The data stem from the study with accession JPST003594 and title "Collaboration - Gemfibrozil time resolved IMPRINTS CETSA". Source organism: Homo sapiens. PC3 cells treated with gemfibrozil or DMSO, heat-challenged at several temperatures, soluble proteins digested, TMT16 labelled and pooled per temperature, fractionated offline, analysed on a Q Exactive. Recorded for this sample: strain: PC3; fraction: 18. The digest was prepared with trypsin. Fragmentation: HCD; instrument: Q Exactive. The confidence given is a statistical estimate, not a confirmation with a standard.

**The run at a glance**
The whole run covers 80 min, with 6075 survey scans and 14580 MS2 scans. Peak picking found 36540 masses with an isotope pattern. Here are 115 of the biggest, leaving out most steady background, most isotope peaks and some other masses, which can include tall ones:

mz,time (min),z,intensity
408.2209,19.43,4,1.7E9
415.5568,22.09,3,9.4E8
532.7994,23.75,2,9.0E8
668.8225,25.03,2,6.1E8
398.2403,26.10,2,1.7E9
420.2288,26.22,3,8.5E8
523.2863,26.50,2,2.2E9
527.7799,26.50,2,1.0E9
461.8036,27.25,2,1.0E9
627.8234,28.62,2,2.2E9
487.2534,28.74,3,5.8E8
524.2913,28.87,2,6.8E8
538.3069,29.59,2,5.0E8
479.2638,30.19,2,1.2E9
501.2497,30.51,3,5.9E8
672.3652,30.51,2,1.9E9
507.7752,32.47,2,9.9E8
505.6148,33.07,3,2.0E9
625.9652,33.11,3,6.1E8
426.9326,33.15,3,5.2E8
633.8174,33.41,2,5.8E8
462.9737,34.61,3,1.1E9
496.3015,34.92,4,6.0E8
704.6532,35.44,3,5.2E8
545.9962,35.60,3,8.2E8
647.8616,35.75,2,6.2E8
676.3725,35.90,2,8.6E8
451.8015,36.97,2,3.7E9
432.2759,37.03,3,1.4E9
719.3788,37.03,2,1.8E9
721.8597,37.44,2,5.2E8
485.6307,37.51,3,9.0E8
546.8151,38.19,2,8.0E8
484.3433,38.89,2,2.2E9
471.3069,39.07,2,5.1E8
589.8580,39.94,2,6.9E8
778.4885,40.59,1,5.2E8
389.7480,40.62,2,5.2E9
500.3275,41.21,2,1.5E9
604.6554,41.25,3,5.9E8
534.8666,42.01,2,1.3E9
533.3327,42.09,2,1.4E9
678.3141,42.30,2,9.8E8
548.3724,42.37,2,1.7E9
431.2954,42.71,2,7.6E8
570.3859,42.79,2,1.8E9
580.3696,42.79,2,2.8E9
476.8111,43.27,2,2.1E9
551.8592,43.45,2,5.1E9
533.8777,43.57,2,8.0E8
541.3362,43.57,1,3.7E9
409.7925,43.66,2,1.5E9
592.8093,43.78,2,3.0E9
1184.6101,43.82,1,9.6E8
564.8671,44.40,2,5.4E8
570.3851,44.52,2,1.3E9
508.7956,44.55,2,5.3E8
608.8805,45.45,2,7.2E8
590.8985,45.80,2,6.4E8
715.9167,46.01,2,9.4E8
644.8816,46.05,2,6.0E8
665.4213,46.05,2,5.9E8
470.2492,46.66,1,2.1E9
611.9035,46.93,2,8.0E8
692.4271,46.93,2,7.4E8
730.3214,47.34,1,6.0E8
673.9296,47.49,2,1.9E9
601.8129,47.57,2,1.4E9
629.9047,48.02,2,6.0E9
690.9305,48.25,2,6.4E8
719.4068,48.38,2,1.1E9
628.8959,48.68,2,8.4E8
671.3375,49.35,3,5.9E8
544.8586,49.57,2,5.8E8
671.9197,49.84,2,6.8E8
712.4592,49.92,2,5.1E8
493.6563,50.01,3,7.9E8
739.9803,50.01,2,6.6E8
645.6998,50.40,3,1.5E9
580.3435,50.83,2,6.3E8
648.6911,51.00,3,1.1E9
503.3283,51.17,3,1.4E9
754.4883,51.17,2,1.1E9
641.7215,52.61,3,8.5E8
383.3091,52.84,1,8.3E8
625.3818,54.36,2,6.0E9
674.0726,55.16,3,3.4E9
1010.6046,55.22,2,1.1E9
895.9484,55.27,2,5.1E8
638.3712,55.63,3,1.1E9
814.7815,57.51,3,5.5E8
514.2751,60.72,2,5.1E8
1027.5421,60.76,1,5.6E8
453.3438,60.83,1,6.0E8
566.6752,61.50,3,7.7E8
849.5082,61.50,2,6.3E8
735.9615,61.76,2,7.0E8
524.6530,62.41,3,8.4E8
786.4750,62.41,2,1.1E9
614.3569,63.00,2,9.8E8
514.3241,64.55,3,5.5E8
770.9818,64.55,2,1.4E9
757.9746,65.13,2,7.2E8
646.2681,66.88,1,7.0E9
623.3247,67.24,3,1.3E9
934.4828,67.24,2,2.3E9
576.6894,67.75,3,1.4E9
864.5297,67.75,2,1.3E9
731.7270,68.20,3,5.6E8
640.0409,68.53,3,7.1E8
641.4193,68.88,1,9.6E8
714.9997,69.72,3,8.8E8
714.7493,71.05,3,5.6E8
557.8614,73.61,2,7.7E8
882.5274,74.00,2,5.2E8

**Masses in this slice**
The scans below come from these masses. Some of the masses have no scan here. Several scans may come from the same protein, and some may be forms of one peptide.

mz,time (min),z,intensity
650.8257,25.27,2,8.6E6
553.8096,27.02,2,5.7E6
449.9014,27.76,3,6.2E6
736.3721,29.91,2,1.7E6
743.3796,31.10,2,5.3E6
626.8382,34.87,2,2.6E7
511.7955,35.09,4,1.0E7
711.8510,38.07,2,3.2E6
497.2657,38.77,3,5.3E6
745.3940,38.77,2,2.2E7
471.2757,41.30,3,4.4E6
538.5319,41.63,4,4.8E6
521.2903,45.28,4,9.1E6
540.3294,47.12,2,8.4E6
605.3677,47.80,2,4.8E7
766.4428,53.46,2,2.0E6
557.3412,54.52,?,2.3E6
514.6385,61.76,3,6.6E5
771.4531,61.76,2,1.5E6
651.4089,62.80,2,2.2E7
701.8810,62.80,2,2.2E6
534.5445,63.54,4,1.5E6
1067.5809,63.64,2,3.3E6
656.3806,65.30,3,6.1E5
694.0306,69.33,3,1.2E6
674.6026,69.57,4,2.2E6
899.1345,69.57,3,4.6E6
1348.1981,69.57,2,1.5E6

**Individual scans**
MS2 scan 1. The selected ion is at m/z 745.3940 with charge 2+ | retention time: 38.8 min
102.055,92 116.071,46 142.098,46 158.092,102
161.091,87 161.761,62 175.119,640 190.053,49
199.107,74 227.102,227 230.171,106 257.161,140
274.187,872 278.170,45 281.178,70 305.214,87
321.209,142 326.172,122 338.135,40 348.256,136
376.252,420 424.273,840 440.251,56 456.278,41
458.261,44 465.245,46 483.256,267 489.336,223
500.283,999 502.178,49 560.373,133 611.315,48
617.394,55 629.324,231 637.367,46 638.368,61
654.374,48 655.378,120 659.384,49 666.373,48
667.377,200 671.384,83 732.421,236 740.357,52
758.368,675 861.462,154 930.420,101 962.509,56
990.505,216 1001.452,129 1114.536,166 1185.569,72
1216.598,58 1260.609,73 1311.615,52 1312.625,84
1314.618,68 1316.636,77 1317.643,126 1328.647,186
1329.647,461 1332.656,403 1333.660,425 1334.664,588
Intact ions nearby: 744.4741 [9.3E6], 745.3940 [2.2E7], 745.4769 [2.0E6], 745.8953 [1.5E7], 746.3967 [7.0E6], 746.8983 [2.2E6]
Proposed sequence: [+304.2071]-ALAGDEEPEVR - 99%
Assigned peaks:
175.119,y1
274.187,y2
500.283,y4
629.324,y5
758.368,y6
930.420,y8
1001.452,y9
1114.536,y10
376.252,b1
489.336,b2
560.373,b3
617.394,b4
732.421,b5
861.462,b6
990.505,b7
1216.598,b9
158.092,y1-NH3
257.161,y2-NH3
483.256,y4-NH3
611.315,y5-H2O
740.357,y6-H2O
348.256,a1
962.509,a7
199.107,int. EP-CO
227.102,int. EP
326.172,int. PEV
102.055,imm(E)
305.214,intact tag

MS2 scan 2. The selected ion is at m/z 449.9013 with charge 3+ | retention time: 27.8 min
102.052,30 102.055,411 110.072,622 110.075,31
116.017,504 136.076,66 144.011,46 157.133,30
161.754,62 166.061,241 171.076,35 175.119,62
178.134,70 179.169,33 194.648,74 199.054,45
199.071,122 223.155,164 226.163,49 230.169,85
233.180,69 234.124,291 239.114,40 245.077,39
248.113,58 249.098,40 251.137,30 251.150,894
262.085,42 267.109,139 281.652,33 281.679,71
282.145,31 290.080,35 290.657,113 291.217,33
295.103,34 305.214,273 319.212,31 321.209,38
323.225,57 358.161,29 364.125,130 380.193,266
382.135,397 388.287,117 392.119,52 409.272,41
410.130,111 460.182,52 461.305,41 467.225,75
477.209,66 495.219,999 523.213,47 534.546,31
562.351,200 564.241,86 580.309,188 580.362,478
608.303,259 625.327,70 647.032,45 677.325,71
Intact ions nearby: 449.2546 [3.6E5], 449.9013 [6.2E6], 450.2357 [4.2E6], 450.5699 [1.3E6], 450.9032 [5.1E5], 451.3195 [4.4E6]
Proposed sequence: LHEDLC[+57.0215]EK[+304.2071] - 99%
Assigned peaks:
226.163,y1²⁺
580.362,y2
251.150,b2
380.193,b3
495.219,b4
248.113,b4²⁺
608.303,b5
562.351,y2-H2O
281.679,y2-H2O²⁺
477.209,b4-H2O
223.155,a2
467.225,a4
580.309,a5
239.114,int. HE-CO
245.077,int. ED
249.098,int. HE-H2O
262.085,int. C[+57.0215]E-CO
267.109,int. HE
290.080,int. C[+57.0215]E
358.161,int. EDL
364.125,int. HED-H2O
382.135,int. HED
102.055,imm(E)
110.072,imm(H)
305.214,intact tag

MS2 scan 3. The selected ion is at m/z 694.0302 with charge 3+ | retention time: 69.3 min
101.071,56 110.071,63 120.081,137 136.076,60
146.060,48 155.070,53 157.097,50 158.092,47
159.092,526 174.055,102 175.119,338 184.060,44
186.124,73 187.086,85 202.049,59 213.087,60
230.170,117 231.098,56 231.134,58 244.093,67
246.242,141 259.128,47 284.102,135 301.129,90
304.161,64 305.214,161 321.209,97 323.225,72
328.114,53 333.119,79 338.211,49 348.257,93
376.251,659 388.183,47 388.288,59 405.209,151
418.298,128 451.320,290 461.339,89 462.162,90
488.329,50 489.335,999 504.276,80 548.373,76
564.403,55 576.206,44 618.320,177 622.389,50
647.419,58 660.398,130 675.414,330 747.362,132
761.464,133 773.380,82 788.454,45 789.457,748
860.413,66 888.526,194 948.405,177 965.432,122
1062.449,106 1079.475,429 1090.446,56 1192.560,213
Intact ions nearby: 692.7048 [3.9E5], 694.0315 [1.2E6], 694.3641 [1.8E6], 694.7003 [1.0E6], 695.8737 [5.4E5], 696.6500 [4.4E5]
Proposed sequence: [+304.2071]-AIWNVINW[+31.9898]ENVTER - 90%
Assigned peaks:
175.119,y1
304.161,y2
405.209,y3
504.276,y4
618.320,y5
747.362,y6
965.432,y7
1079.475,y8
1192.560,y9
376.251,b1
489.335,b2
675.414,b3
789.457,b4
888.526,b5
158.092,y1-NH3
388.183,y3-NH3
948.405,y7-NH3
1062.449,y8-NH3
348.257,a1
461.339,a2
647.419,a3
761.464,a4
213.087,int. TE-H2O
231.098,int. TE
244.093,int. EN
301.129,int. WN
333.119,int. NW[+31.9898]
462.162,int. NW[+31.9898]E
576.206,int. NW[+31.9898]EN
159.092,imm(W)
305.214,intact tag

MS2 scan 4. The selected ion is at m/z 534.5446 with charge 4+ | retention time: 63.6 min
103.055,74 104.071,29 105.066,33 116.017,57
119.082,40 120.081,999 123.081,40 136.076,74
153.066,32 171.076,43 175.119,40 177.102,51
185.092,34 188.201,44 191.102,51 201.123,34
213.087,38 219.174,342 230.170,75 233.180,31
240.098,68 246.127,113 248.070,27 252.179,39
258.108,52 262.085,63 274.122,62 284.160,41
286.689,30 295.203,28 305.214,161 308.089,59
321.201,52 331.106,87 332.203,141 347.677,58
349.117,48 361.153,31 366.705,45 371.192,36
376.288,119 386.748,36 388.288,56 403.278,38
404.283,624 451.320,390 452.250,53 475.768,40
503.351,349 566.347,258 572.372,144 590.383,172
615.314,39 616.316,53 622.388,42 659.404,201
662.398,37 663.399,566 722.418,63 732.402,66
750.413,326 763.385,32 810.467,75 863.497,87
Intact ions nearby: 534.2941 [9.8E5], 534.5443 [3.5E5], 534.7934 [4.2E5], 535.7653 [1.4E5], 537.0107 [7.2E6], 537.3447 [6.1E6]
Proposed sequence: [+304.2071]-VVSC[+57.0215]LSTC[+57.0215]IFPDK[+304.2071] selected as M+1 - 99%
Assigned peaks:
451.320,y1
566.347,y2
663.399,y3
332.203,y3²⁺
810.467,y4
404.283,b1
503.351,b2
590.383,b3
750.413,b4
863.497,b5
572.372,b3-H2O
732.402,b4-H2O
376.288,a1
722.418,a4
185.092,int. PD-CO
201.123,int. LS
213.087,int. PD
246.127,int. C[+57.0215]L-CO
248.070,int. SC[+57.0215]
262.085,int. TC[+57.0215]
274.122,int. C[+57.0215]L
331.106,int. STC[+57.0215]-H2O
349.117,int. STC[+57.0215]
361.153,int. SC[+57.0215]L
120.081,imm(F)
305.214,intact tag

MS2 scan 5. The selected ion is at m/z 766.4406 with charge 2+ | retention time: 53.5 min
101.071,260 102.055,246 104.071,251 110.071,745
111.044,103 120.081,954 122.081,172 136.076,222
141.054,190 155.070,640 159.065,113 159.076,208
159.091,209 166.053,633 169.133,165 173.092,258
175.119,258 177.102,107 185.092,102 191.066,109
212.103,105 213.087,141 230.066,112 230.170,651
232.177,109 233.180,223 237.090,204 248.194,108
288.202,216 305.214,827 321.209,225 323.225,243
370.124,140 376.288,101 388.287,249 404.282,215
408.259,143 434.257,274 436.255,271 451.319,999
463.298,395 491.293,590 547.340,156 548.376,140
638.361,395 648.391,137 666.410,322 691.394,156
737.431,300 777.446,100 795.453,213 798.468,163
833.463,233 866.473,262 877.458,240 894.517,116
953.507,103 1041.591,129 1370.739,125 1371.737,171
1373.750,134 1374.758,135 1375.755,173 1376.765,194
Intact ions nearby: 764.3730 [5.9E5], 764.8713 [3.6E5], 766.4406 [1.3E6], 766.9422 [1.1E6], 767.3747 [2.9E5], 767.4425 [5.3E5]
Proposed sequence: [+304.2071]-WFVESQK[+304.2071] - 99%
Assigned peaks:
451.319,y1
666.410,y3
795.453,y4
894.517,y5
1041.591,y6
491.293,b1
638.361,b2
737.431,b3
866.473,b4
953.507,b5
777.446,y4-H2O
463.298,a1
101.071,imm(Q)
102.055,imm(E)
120.081,imm(F)
159.091,imm(W)
305.214,intact tag

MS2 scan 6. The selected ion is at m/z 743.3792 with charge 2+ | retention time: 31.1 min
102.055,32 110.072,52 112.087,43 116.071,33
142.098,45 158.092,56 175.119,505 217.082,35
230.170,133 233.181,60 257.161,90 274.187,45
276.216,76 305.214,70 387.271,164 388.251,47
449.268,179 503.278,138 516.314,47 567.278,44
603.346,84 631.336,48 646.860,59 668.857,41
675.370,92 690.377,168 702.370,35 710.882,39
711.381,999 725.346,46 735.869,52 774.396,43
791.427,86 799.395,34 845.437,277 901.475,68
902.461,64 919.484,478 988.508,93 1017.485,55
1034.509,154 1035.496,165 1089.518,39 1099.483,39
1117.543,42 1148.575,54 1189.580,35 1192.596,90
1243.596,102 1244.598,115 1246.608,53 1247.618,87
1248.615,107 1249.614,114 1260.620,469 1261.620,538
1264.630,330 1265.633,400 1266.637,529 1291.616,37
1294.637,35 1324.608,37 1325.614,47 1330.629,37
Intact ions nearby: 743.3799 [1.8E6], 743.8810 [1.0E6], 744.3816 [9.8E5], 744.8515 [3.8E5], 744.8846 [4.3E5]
Proposed sequence: [+304.2071]-M[+15.9949]DQTSSEIVR - 99%
Assigned peaks:
175.119,y1
274.187,y2
387.271,y3
516.314,y4
603.346,y5
690.377,y6
791.427,y7
919.484,y8
1034.509,y9
567.278,b2
1099.483,b7
158.092,y1-NH3
257.161,y2-NH3
774.396,y7-NH3
901.475,y8-H2O
902.461,y8-NH3
1017.485,y9-NH3
503.278,b2-CH4SO
631.336,b3-CH4SO
1035.496,b7-CH4SO
1148.575,b8-CH4SO
711.381,parent-CH4SO²⁺
102.055,imm(E)
112.087,imm(R-NH3)
305.214,intact tag

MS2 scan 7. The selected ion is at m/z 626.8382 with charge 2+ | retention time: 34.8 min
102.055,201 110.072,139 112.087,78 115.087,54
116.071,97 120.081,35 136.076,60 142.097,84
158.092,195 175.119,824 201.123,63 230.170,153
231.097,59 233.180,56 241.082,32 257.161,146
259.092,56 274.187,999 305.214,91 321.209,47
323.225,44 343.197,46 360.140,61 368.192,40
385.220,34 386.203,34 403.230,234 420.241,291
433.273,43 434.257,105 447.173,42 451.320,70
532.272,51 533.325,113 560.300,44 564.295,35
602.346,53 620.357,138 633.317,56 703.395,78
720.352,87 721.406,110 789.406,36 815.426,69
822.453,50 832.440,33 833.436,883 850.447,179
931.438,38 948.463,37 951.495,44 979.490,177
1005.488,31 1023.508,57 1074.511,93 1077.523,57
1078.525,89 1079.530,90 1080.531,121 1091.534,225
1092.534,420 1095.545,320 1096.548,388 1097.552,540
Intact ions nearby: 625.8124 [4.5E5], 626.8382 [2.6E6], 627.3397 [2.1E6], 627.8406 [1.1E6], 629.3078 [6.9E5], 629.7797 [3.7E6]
Proposed sequence: [+304.2071]-DLSTEEVR - 99%
Assigned peaks:
175.119,y1
274.187,y2
403.230,y3
532.272,y4
633.317,y5
720.352,y6
833.436,y7
420.241,b1
533.325,b2
620.357,b3
721.406,b4
850.447,b5
979.490,b6
158.092,y1-NH3
257.161,y2-NH3
385.220,y3-H2O
386.203,y3-NH3
815.426,y7-H2O
602.346,b3-H2O
703.395,b4-H2O
832.440,b5-H2O
822.453,a5
951.495,a6
201.123,int. LS
231.097,int. TE
241.082,int. EE-H2O
259.092,int. EE
360.140,int. TEE
447.173,int. STEE
102.055,imm(E)
112.087,imm(R-NH3)
305.214,intact tag

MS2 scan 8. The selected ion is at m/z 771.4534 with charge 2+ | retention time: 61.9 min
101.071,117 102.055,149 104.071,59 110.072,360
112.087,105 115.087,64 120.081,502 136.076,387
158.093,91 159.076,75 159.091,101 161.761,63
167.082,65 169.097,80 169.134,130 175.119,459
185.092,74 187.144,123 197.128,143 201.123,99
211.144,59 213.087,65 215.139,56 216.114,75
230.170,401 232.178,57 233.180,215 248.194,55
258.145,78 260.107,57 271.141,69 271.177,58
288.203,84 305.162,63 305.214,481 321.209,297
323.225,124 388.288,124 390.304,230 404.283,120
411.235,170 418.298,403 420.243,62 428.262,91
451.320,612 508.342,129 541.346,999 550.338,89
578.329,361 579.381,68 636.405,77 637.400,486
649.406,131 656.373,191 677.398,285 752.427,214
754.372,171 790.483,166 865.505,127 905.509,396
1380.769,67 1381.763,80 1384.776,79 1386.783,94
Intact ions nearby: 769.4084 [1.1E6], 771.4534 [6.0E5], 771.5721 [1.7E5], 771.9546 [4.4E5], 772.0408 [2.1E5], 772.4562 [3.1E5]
Proposed sequence: [+304.2071]-LC[+57.0215]VIDWK[+304.2071] - 99%
Assigned peaks:
451.320,y1
637.400,y2
752.427,y3
865.505,y4
418.298,b1
578.329,b2
677.398,b3
790.483,b4
905.509,b5
390.304,a1
550.338,a2
649.406,a3
159.091,imm(W)
305.214,intact tag

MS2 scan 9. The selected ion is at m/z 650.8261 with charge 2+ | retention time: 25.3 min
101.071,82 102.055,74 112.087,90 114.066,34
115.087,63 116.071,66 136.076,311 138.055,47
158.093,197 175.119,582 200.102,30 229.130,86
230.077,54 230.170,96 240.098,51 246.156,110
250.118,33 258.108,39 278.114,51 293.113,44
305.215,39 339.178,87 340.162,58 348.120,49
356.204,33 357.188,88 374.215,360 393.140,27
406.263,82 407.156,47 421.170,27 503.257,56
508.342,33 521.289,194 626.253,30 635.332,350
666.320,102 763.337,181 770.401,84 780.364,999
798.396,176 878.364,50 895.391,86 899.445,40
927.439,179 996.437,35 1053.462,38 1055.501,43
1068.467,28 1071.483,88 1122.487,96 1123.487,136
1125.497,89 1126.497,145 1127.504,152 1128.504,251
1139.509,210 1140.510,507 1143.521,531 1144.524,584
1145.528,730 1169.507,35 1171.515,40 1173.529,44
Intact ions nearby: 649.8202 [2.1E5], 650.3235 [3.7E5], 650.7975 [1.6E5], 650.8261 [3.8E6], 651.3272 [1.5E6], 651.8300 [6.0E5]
Proposed sequence: [+304.2071]-TDNYEQAR - 99%
Assigned peaks:
175.119,y1
246.156,y2
374.215,y3
503.257,y4
666.320,y5
780.364,y6
895.391,y7
406.263,b1
521.289,b2
635.332,b3
798.396,b4
927.439,b5
1055.501,b6
158.093,y1-NH3
229.130,y2-NH3
356.204,y3-H2O
357.188,y3-NH3
763.337,y6-NH3
878.364,y7-NH3
770.401,a4
899.445,a5
200.102,int. QA
230.077,int. DN
240.098,int. EQ-H2O
250.118,int. NY-CO
258.108,int. EQ
278.114,int. NY
293.113,int. YE
393.140,int. DNY
407.156,int. NYE
421.170,int. YEQ
101.071,imm(Q)
102.055,imm(E)
112.087,imm(R-NH3)
136.076,imm(Y)
305.215,intact tag

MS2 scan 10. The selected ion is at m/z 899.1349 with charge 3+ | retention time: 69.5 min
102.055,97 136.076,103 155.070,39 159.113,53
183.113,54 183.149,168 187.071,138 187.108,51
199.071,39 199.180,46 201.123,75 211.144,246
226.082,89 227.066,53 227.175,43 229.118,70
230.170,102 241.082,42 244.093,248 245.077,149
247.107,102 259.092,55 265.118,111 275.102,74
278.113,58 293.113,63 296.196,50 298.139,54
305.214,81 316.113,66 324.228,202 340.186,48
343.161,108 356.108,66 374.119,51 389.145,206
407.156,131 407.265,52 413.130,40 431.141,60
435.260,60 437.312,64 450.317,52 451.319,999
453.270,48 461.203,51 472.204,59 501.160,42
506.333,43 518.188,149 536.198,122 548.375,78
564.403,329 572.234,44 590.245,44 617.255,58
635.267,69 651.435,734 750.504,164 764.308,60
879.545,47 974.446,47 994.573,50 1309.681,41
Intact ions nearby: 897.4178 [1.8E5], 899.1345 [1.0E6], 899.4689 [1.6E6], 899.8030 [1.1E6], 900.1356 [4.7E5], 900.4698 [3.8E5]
Proposed sequence: EYNEVEPIILSVGEEDEVSIK[+304.2071] - 99%
Assigned peaks:
451.319,y1
564.403,y2
651.435,y3
750.504,y4
879.545,y5
994.573,y6
1309.681,y9
293.113,b2
407.156,b3
536.198,b4
635.267,b5
764.308,b6
974.446,b8
275.102,b2-H2O
389.145,b3-H2O
518.188,b4-H2O
617.255,b5-H2O
102.055,a1
265.118,a2
159.113,int. SV-CO
183.113,int. LS-H2O
183.149,int. PI-CO
187.071,int. GE
187.108,int. SV
199.180,int. II-CO
201.123,int. LS
211.144,int. PI
226.082,int. NE-H2O
227.066,int. ED-H2O
227.175,int. II
229.118,int. EV
241.082,int. EE-H2O
244.093,int. NE
245.077,int. ED
259.092,int. EE
278.113,int. YN
316.113,int. GEE
324.228,int. PII
340.186,int. EPI
343.161,int. NEV
356.108,int. EED-H2O
374.119,int. EED
431.141,int. GEED
437.312,int. PIIL
453.270,int. EPII
472.204,int. NEVE
136.076,imm(Y)
305.214,intact tag

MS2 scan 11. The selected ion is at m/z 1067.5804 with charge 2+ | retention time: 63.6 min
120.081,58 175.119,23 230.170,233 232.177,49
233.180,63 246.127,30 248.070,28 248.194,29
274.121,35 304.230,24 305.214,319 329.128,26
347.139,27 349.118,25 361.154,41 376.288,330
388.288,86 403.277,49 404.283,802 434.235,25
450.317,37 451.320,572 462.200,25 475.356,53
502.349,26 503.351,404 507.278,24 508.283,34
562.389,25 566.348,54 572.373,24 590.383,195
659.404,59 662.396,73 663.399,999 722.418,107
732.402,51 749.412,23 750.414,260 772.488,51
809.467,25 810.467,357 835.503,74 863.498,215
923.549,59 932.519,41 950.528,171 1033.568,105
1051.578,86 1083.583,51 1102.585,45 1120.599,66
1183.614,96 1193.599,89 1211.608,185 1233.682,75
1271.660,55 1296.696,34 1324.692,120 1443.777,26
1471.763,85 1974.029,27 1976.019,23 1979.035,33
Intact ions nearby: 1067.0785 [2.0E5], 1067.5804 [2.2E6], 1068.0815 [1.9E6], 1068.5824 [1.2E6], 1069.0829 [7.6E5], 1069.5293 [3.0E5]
Proposed sequence: [+304.2071]-VVSC[+57.0215]LSTC[+57.0215]IFPDK[+304.2071] - 99%
Assigned peaks:
451.320,y1
566.348,y2
663.399,y3
810.467,y4
923.549,y5
1083.583,y6
1271.660,y8
404.283,b1
503.351,b2
590.383,b3
750.414,b4
863.498,b5
950.528,b6
1051.578,b7
1211.608,b8
1324.692,b9
1471.763,b10
572.373,b3-H2O
732.402,b4-H2O
932.519,b6-H2O
1033.568,b7-H2O
1193.599,b8-H2O
376.288,a1
475.356,a2
562.389,a3
722.418,a4
835.503,a5
1183.614,a8
1296.696,a9
246.127,int. C[+57.0215]L-CO
248.070,int. SC[+57.0215]
274.121,int. C[+57.0215]L
329.128,int. VSC[+57.0215]-H2O
347.139,int. VSC[+57.0215]
349.118,int. STC[+57.0215]
361.154,int. SC[+57.0215]L
462.200,int. C[+57.0215]LST
120.081,imm(F)
305.214,intact tag

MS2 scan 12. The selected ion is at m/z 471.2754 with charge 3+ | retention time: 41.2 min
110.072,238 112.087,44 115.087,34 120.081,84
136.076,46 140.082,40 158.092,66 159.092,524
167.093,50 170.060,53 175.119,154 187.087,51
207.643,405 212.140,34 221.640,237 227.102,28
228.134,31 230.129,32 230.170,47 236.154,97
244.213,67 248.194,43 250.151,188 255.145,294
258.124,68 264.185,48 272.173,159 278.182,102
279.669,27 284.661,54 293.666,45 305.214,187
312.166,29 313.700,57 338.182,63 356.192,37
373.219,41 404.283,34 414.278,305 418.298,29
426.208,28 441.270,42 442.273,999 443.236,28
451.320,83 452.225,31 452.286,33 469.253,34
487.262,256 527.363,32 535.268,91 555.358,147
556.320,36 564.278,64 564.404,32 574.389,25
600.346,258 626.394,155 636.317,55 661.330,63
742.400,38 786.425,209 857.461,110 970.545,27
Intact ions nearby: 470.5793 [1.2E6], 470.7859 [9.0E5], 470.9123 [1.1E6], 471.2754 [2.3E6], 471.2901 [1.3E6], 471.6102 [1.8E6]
Proposed sequence: [+304.2071]-HLAWINTPR - 99%
Assigned peaks:
175.119,y1
272.173,y2
373.219,y3
487.262,y4
600.346,y5
786.425,y6
857.461,y7
970.545,y8
442.273,b1
221.640,b1²⁺
555.358,b2
278.182,b2²⁺
626.394,b3
313.700,b3²⁺
158.092,y1-NH3
255.145,y2-NH3
356.192,y3-NH3
469.253,y4-H2O
414.278,a1
527.363,a2
228.134,int. IN
230.129,int. AW-CO
258.124,int. AW
110.072,imm(H)
112.087,imm(R-NH3)
159.092,imm(W)
305.214,intact tag

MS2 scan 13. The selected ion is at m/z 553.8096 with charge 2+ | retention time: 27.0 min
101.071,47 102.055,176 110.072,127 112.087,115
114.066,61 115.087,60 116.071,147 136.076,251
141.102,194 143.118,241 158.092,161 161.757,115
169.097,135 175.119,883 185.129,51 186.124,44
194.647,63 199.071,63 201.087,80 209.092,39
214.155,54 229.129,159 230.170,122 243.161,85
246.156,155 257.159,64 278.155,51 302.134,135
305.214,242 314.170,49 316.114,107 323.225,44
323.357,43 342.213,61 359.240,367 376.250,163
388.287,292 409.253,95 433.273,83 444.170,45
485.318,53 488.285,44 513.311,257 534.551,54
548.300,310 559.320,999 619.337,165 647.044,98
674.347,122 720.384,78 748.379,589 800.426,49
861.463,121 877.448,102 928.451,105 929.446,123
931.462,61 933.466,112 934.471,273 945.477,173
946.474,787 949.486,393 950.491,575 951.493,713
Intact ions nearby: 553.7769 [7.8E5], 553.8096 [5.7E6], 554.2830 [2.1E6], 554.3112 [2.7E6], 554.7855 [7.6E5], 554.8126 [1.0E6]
Proposed sequence: [+304.2071]-QDAEIAR - 99%
Assigned peaks:
175.119,y1
246.156,y2
359.240,y3
488.285,y4
559.320,y5
674.347,y6
433.273,b1
548.300,b2
619.337,b3
748.379,b4
861.463,b5
158.092,y1-NH3
229.129,y2-NH3
342.213,y3-NH3
720.384,a4
314.170,int. AEI
316.114,int. DAE
101.071,imm(Q)
102.055,imm(E)
112.087,imm(R-NH3)
305.214,intact tag

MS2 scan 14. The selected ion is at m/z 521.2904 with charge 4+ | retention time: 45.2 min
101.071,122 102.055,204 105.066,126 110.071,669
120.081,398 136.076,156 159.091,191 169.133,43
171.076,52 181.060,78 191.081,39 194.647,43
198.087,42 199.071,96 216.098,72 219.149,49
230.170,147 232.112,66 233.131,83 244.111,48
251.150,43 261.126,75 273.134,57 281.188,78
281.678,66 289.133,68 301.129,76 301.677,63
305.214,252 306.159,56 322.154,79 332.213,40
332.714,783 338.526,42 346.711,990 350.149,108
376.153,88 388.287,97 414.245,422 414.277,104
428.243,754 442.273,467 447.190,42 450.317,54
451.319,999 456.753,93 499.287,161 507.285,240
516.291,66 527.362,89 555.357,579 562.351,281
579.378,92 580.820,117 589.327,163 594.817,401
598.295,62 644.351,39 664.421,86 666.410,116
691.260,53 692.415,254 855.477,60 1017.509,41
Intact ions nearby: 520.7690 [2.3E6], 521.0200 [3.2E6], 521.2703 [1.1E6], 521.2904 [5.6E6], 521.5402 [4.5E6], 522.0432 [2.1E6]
Proposed sequence: [+304.2071]-HLHYWFVESQK[+304.2071] - 99%
Assigned peaks:
451.319,y1
579.378,y2
666.410,y3
442.273,b1
555.357,b2
692.415,b3
346.711,b3²⁺
855.477,b4
428.243,b4²⁺
594.817,b6²⁺
644.351,b7²⁺
562.351,y2-NH3
281.678,y2-NH3²⁺
414.277,a1
527.362,a2
664.421,a3
198.087,int. SQ-H2O
216.098,int. SQ
251.150,int. LH
273.134,int. HY-CO
301.129,int. HY
322.154,int. YW-CO
350.149,int. YW
101.071,imm(Q)
102.055,imm(E)
110.071,imm(H)
120.081,imm(F)
136.076,imm(Y)
159.091,imm(W)
305.214,intact tag

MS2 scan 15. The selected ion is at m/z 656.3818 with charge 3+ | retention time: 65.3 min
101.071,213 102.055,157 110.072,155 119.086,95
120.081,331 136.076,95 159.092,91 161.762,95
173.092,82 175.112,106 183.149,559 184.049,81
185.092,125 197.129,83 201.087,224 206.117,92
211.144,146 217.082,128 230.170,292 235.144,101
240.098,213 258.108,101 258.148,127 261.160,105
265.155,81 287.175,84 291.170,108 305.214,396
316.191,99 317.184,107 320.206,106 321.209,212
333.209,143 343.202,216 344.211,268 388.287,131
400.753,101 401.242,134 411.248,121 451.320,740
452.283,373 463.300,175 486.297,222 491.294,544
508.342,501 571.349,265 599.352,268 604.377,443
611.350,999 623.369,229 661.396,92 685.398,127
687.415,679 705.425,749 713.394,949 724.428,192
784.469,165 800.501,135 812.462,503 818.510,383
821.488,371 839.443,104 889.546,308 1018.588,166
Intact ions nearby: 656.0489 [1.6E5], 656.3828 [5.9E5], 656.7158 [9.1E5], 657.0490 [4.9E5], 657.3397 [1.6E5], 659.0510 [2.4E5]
Proposed sequence: [+304.2071]-WLTLAEQPIC[+57.0215]K[+304.2071] - 99%
Assigned peaks:
451.320,y1
611.350,y2
724.428,y3
821.488,y4
411.248,y4²⁺
491.294,b1
604.377,b2
705.425,b3
818.510,b4
889.546,b5
1018.588,b6
687.415,b3-H2O
800.501,b4-H2O
463.300,a1
101.071,imm(Q)
102.055,imm(E)
159.092,imm(W)
305.214,intact tag

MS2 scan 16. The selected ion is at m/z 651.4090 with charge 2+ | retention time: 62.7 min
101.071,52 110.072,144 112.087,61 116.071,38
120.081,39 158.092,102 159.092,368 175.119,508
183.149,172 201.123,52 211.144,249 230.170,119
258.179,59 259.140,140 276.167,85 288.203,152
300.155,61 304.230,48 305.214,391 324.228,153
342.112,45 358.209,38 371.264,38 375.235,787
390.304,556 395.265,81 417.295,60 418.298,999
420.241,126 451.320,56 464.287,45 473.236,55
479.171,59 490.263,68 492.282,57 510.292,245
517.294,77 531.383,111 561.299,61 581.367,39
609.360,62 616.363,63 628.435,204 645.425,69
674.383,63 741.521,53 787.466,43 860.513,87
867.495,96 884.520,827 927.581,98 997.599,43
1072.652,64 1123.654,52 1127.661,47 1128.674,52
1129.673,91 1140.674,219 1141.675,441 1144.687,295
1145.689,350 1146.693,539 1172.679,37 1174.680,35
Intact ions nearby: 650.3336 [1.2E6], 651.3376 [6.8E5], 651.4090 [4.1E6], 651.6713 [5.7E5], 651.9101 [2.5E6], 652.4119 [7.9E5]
Proposed sequence: [+304.2071]-IPLLADVTR - 99%
Assigned peaks:
175.119,y1
276.167,y2
375.235,y3
490.263,y4
561.299,y5
674.383,y6
787.466,y7
884.520,y8
418.298,b1
628.435,b3
741.521,b4
927.581,b6
158.092,y1-NH3
259.140,y2-NH3
358.209,y3-NH3
473.236,y4-NH3
867.495,y8-NH3
390.304,a1
183.149,int. PL-CO
201.123,int. VT
211.144,int. PL
300.155,int. LAD
324.228,int. PLL
395.265,int. PLLA
510.292,int. PLLAD
609.360,int. PLLADV
112.087,imm(R-NH3)
305.214,intact tag

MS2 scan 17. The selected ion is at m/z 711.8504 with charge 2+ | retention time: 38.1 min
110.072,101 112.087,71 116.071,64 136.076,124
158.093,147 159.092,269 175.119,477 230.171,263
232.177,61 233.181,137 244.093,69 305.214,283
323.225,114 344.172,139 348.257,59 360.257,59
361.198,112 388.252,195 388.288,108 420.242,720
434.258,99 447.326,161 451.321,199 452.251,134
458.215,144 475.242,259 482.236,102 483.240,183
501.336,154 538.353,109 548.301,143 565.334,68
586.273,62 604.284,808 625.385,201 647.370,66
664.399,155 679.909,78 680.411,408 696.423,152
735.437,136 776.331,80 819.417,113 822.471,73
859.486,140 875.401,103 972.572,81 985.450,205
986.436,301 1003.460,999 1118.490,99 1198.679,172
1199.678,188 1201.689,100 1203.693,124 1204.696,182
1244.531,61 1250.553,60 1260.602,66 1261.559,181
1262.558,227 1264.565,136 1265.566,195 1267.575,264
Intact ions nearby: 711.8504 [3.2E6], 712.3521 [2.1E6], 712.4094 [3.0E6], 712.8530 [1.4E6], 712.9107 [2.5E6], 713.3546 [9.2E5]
Proposed sequence: [+304.2071]-N[+0.9840]QVGDENWR - 99%
Assigned peaks:
175.119,y1
361.198,y2
475.242,y3
604.284,y4
776.331,y6
875.401,y7
1003.460,y8
420.242,b1
548.301,b2
647.370,b3
819.417,b5
158.093,y1-NH3
344.172,y2-NH3
458.215,y3-NH3
586.273,y4-H2O
985.450,y8-H2O
986.436,y8-NH3
244.093,int. EN
112.087,imm(R-NH3)
159.092,imm(W)
305.214,intact tag

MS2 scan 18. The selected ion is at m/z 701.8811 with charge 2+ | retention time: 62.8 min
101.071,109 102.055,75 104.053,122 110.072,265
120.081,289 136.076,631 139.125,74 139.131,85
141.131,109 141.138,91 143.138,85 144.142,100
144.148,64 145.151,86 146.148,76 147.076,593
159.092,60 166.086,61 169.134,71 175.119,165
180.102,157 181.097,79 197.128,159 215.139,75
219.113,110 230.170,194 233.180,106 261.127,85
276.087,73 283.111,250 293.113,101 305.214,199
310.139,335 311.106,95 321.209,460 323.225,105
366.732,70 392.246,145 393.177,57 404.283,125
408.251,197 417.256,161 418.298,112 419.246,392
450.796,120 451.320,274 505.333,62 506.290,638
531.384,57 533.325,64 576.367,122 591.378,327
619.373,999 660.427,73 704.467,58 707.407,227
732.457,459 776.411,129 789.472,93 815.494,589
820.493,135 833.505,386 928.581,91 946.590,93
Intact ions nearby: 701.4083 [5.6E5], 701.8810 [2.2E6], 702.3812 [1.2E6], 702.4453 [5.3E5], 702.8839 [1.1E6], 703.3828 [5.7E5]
Proposed sequence: [+304.2071]-SNILTLM[+15.9949]YQ - 99%
Assigned peaks:
147.076,y1
310.139,y2
392.246,b1
506.290,b2
619.373,b3
732.457,b4
833.505,b5
946.590,b6
293.113,y2-NH3
393.177,y3-CH4SO
815.494,b5-H2O
928.581,b6-H2O
591.378,a3
704.467,a4
197.128,int. LT-H2O
215.139,int. LT
261.127,int. LM[+15.9949]
283.111,int. M[+15.9949]Y-CO
311.106,int. M[+15.9949]Y
101.071,imm(Q)
104.053,imm(M)
136.076,imm(Y)
305.214,intact tag

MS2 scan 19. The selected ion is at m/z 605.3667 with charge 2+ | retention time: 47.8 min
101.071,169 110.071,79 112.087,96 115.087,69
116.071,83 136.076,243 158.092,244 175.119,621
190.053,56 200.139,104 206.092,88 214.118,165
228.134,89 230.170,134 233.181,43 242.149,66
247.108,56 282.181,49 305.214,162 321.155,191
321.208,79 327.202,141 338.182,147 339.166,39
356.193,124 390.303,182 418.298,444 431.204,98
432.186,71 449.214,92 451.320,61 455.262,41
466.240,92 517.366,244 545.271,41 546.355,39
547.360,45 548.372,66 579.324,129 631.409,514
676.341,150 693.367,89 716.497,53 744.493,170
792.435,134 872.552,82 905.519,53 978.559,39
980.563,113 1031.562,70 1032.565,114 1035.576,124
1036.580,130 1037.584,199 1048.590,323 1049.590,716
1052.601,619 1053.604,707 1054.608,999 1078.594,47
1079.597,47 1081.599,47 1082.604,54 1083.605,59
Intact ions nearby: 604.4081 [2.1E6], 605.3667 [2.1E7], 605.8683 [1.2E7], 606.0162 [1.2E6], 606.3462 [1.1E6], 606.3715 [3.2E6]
Proposed sequence: [+304.2071]-LVNLQYR - 99%
Assigned peaks:
175.119,y1
338.182,y2
466.240,y3
579.324,y4
693.367,y5
792.435,y6
418.298,b1
517.366,b2
631.409,b3
744.493,b4
872.552,b5
158.092,y1-NH3
321.155,y2-NH3
449.214,y3-NH3
676.341,y5-NH3
390.303,a1
716.497,a4
327.202,int. VNL
356.193,int. NLQ
455.262,int. VNLQ
101.071,imm(Q)
112.087,imm(R-NH3)
136.076,imm(Y)
305.214,intact tag

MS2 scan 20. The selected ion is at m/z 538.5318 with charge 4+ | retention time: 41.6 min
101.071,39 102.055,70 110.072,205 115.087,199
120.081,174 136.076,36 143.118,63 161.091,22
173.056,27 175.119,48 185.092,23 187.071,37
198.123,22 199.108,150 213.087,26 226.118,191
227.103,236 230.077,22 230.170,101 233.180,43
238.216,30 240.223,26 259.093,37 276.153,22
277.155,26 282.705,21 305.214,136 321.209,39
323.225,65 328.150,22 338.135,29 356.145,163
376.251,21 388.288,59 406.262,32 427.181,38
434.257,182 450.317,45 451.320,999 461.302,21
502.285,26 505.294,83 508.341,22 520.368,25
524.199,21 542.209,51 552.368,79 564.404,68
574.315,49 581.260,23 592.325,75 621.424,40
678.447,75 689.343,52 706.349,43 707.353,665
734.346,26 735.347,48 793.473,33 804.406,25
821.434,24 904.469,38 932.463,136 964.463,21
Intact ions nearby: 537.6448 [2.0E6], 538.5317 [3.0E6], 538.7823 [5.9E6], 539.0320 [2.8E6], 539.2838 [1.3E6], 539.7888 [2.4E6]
Proposed sequence: [+304.2071]-EASDPQPEEADGGLK[+304.2071] - 99%
Assigned peaks:
451.320,y1
564.404,y2
282.705,y2²⁺
621.424,y3
678.447,y4
793.473,y5
434.257,b1
505.294,b2
592.325,b3
707.353,b4
804.406,b5
932.463,b6
574.315,b3-H2O
689.343,b4-H2O
406.262,a1
904.469,a6
173.056,int. DG
185.092,int. DP-CO
187.071,int. AD
198.123,int. PQ-CO
199.108,int. PE-CO
213.087,int. DP
226.118,int. PQ
227.103,int. PE
230.077,int. DGG
259.093,int. EE
338.135,int. PEE-H2O
356.145,int. PEE
427.181,int. PEEA
542.209,int. PEEAD
581.260,int. PQPEE
101.071,imm(Q)
102.055,imm(E)
305.214,intact tag

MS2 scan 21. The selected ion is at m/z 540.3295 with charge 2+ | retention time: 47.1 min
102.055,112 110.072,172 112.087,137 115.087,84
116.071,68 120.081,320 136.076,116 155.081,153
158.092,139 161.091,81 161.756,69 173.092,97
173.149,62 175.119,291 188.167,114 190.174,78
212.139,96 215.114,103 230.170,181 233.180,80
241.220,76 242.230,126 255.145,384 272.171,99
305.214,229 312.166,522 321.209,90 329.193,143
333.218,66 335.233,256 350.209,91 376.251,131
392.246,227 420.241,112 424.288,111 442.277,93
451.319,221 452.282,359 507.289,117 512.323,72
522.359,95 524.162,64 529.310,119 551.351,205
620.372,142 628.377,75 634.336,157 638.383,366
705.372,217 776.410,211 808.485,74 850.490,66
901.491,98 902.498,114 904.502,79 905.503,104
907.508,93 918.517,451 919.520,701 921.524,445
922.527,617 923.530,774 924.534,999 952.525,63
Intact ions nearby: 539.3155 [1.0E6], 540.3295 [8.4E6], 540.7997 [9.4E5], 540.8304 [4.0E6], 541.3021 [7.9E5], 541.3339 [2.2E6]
Proposed sequence: [+304.2071]-FVSIGPR - 99%
Assigned peaks:
175.119,y1
272.171,y2
329.193,y3
442.277,y4
529.310,y5
628.377,y6
452.282,b1
551.351,b2
638.383,b3
808.485,b5
158.092,y1-NH3
255.145,y2-NH3
312.166,y3-NH3
620.372,b3-H2O
424.288,a1
112.087,imm(R-NH3)
120.081,imm(F)
305.214,intact tag

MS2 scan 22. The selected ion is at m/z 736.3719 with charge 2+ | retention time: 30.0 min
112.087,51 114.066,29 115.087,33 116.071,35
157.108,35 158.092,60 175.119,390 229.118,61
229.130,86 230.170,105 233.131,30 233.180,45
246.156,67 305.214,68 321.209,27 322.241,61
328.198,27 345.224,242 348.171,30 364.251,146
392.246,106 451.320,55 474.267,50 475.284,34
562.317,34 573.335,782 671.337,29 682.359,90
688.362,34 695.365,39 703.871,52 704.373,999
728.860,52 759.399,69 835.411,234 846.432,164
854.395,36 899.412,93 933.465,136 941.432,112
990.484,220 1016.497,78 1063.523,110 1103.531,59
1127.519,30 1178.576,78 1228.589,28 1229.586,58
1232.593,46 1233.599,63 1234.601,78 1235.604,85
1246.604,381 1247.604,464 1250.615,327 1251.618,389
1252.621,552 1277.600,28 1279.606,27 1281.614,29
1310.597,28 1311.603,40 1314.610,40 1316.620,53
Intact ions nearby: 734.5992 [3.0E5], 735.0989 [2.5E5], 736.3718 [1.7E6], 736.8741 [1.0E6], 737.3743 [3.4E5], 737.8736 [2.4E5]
Proposed sequence: [+304.2071]-SM[+15.9949]SSADVEVAR - 99%
Assigned peaks:
175.119,y1
246.156,y2
345.224,y3
474.267,y4
573.335,y5
688.362,y6
759.399,y7
846.432,y8
933.465,y9
392.246,b1
899.412,b6
1127.519,b8
157.108,y1-H2O
158.092,y1-NH3
229.130,y2-NH3
328.198,y3-NH3
671.337,y6-NH3
1016.497,y10-CH4SO
475.284,b2-CH4SO
562.317,b3-CH4SO
835.411,b6-CH4SO
1063.523,b8-CH4SO
1279.606,b10-H2O
364.251,a1
704.373,parent-CH4SO²⁺
112.087,imm(R-NH3)
305.214,intact tag

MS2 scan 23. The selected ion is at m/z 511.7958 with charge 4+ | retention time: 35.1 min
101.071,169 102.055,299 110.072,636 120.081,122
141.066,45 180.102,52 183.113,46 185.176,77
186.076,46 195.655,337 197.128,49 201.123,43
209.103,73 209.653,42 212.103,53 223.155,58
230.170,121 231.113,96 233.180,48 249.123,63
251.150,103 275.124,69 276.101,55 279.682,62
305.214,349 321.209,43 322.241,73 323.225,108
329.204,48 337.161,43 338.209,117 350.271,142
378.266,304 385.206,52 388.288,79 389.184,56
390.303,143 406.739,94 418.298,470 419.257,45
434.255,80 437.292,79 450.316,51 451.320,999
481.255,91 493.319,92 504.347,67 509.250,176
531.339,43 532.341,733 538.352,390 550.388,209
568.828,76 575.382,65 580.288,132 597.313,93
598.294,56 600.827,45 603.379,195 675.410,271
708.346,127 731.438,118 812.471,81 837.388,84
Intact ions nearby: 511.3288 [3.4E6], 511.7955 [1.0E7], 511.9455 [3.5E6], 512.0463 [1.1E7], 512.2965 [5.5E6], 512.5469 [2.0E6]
Proposed sequence: [+304.2071]-INAQIM[+15.9949]QLHHSK[+304.2071] - 99%
Assigned peaks:
451.320,y1
538.352,y2
675.410,y3
338.209,y3²⁺
812.471,y4
406.739,y4²⁺
600.827,y7²⁺
418.298,b1
532.341,b2
603.379,b3
731.438,b4
329.204,y3-H2O²⁺
568.828,y7-CH4SO²⁺
390.303,a1
504.347,a2
575.382,a3
223.155,int. LH-CO
251.150,int. LH
275.124,int. HH
276.101,int. M[+15.9949]Q
389.184,int. QIM[+15.9949]
101.071,imm(Q)
110.072,imm(H)
305.214,intact tag

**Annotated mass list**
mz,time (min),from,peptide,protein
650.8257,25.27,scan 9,[+304.2071]-TDNYEQAR,GFUS
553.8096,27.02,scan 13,[+304.2071]-QDAEIAR,S100A6
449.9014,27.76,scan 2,LHEDLC[+57.0215]EK[+304.2071],LRRC47
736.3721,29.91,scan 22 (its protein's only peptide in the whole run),[+304.2071]-SM[+15.9949]SSADVEVAR,BAIAP2 (rests on one peptide)
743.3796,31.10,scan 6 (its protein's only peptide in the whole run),[+304.2071]-M[+15.9949]DQTSSEIVR,POLR3C (rests on one peptide)
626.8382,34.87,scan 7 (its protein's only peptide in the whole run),[+304.2071]-DLSTEEVR,MAP1A (rests on one peptide)
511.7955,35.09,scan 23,[+304.2071]-INAQIM[+15.9949]QLHHSK[+304.2071],SOD2
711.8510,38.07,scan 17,[+304.2071]-N[+0.9840]QVGDENWR,TNPO1
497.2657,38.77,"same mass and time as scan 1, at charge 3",[+304.2071]-ALAGDEEPEVR,TNPO1
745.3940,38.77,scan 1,[+304.2071]-ALAGDEEPEVR,TNPO1
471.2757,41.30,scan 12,[+304.2071]-HLAWINTPR,PRDX2 (or a close relative)
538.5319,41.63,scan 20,[+304.2071]-EASDPQPEEADGGLK[+304.2071],CAPZA1
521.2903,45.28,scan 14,[+304.2071]-HLHYWFVESQK[+304.2071],CTSA
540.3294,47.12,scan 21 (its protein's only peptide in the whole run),[+304.2071]-FVSIGPR,NFIX (rests on one peptide)
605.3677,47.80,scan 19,[+304.2071]-LVNLQYR,CTSA
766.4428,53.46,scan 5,[+304.2071]-WFVESQK[+304.2071],CTSA
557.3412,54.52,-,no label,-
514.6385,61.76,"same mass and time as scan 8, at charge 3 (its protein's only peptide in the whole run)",[+304.2071]-LC[+57.0215]VIDWK[+304.2071],MGME1 (rests on one peptide)
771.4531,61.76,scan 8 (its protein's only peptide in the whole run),[+304.2071]-LC[+57.0215]VIDWK[+304.2071],MGME1 (rests on one peptide)
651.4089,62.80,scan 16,[+304.2071]-IPLLADVTR,PRDX2
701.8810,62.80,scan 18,[+304.2071]-SNILTLM[+15.9949]YQ,TNPO1
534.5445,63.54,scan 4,[+304.2071]-VVSC[+57.0215]LSTC[+57.0215]IFPDK[+304.2071] selected as M+1,GFUS
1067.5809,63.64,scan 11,[+304.2071]-VVSC[+57.0215]LSTC[+57.0215]IFPDK[+304.2071],GFUS
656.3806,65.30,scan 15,[+304.2071]-WLTLAEQPIC[+57.0215]K[+304.2071],TNPO1 (or a close relative)
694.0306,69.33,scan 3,[+304.2071]-AIWNVINW[+31.9898]ENVTER,SOD2
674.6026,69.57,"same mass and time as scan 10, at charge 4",EYNEVEPIILSVGEEDEVSIK[+304.2071],GFUS
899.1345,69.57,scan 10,EYNEVEPIILSVGEEDEVSIK[+304.2071],GFUS
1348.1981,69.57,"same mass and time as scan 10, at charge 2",EYNEVEPIILSVGEEDEVSIK[+304.2071],GFUS

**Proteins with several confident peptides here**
- Scans 1, 15, 17 and 18: 4 peptides of Transportin-1 (TNPO1, Q92973). These scans cover residues 230-240, 288-298, 674-682 and 870-878 of its 898 residues. 1 of the peptides could also come from a close relative.
- Scans 3 and 23: 2 peptides of Superoxide dismutase [Mn], mitochondrial (SOD2, P04179). These scans cover residues 42-53 and 203-216 of its 222 residues.
- Scans 4, 9, 10 and 11: 3 peptides of GDP-L-fucose synthase (GFUS, Q13630). These scans cover residues 109-121, 233-253 and 313-320 of its 321 residues.
- Scans 5, 14 and 19: 3 peptides of Lysosomal protective protein (CTSA, P10619). These scans cover residues 61-71 and 365-371 of its 480 residues.
- Scans 12 and 16: 2 peptides of Peroxiredoxin-2 (PRDX2, P32119). These scans cover residues 83-91 and 101-109 of its 198 residues. 1 of the peptides could also come from a close relative.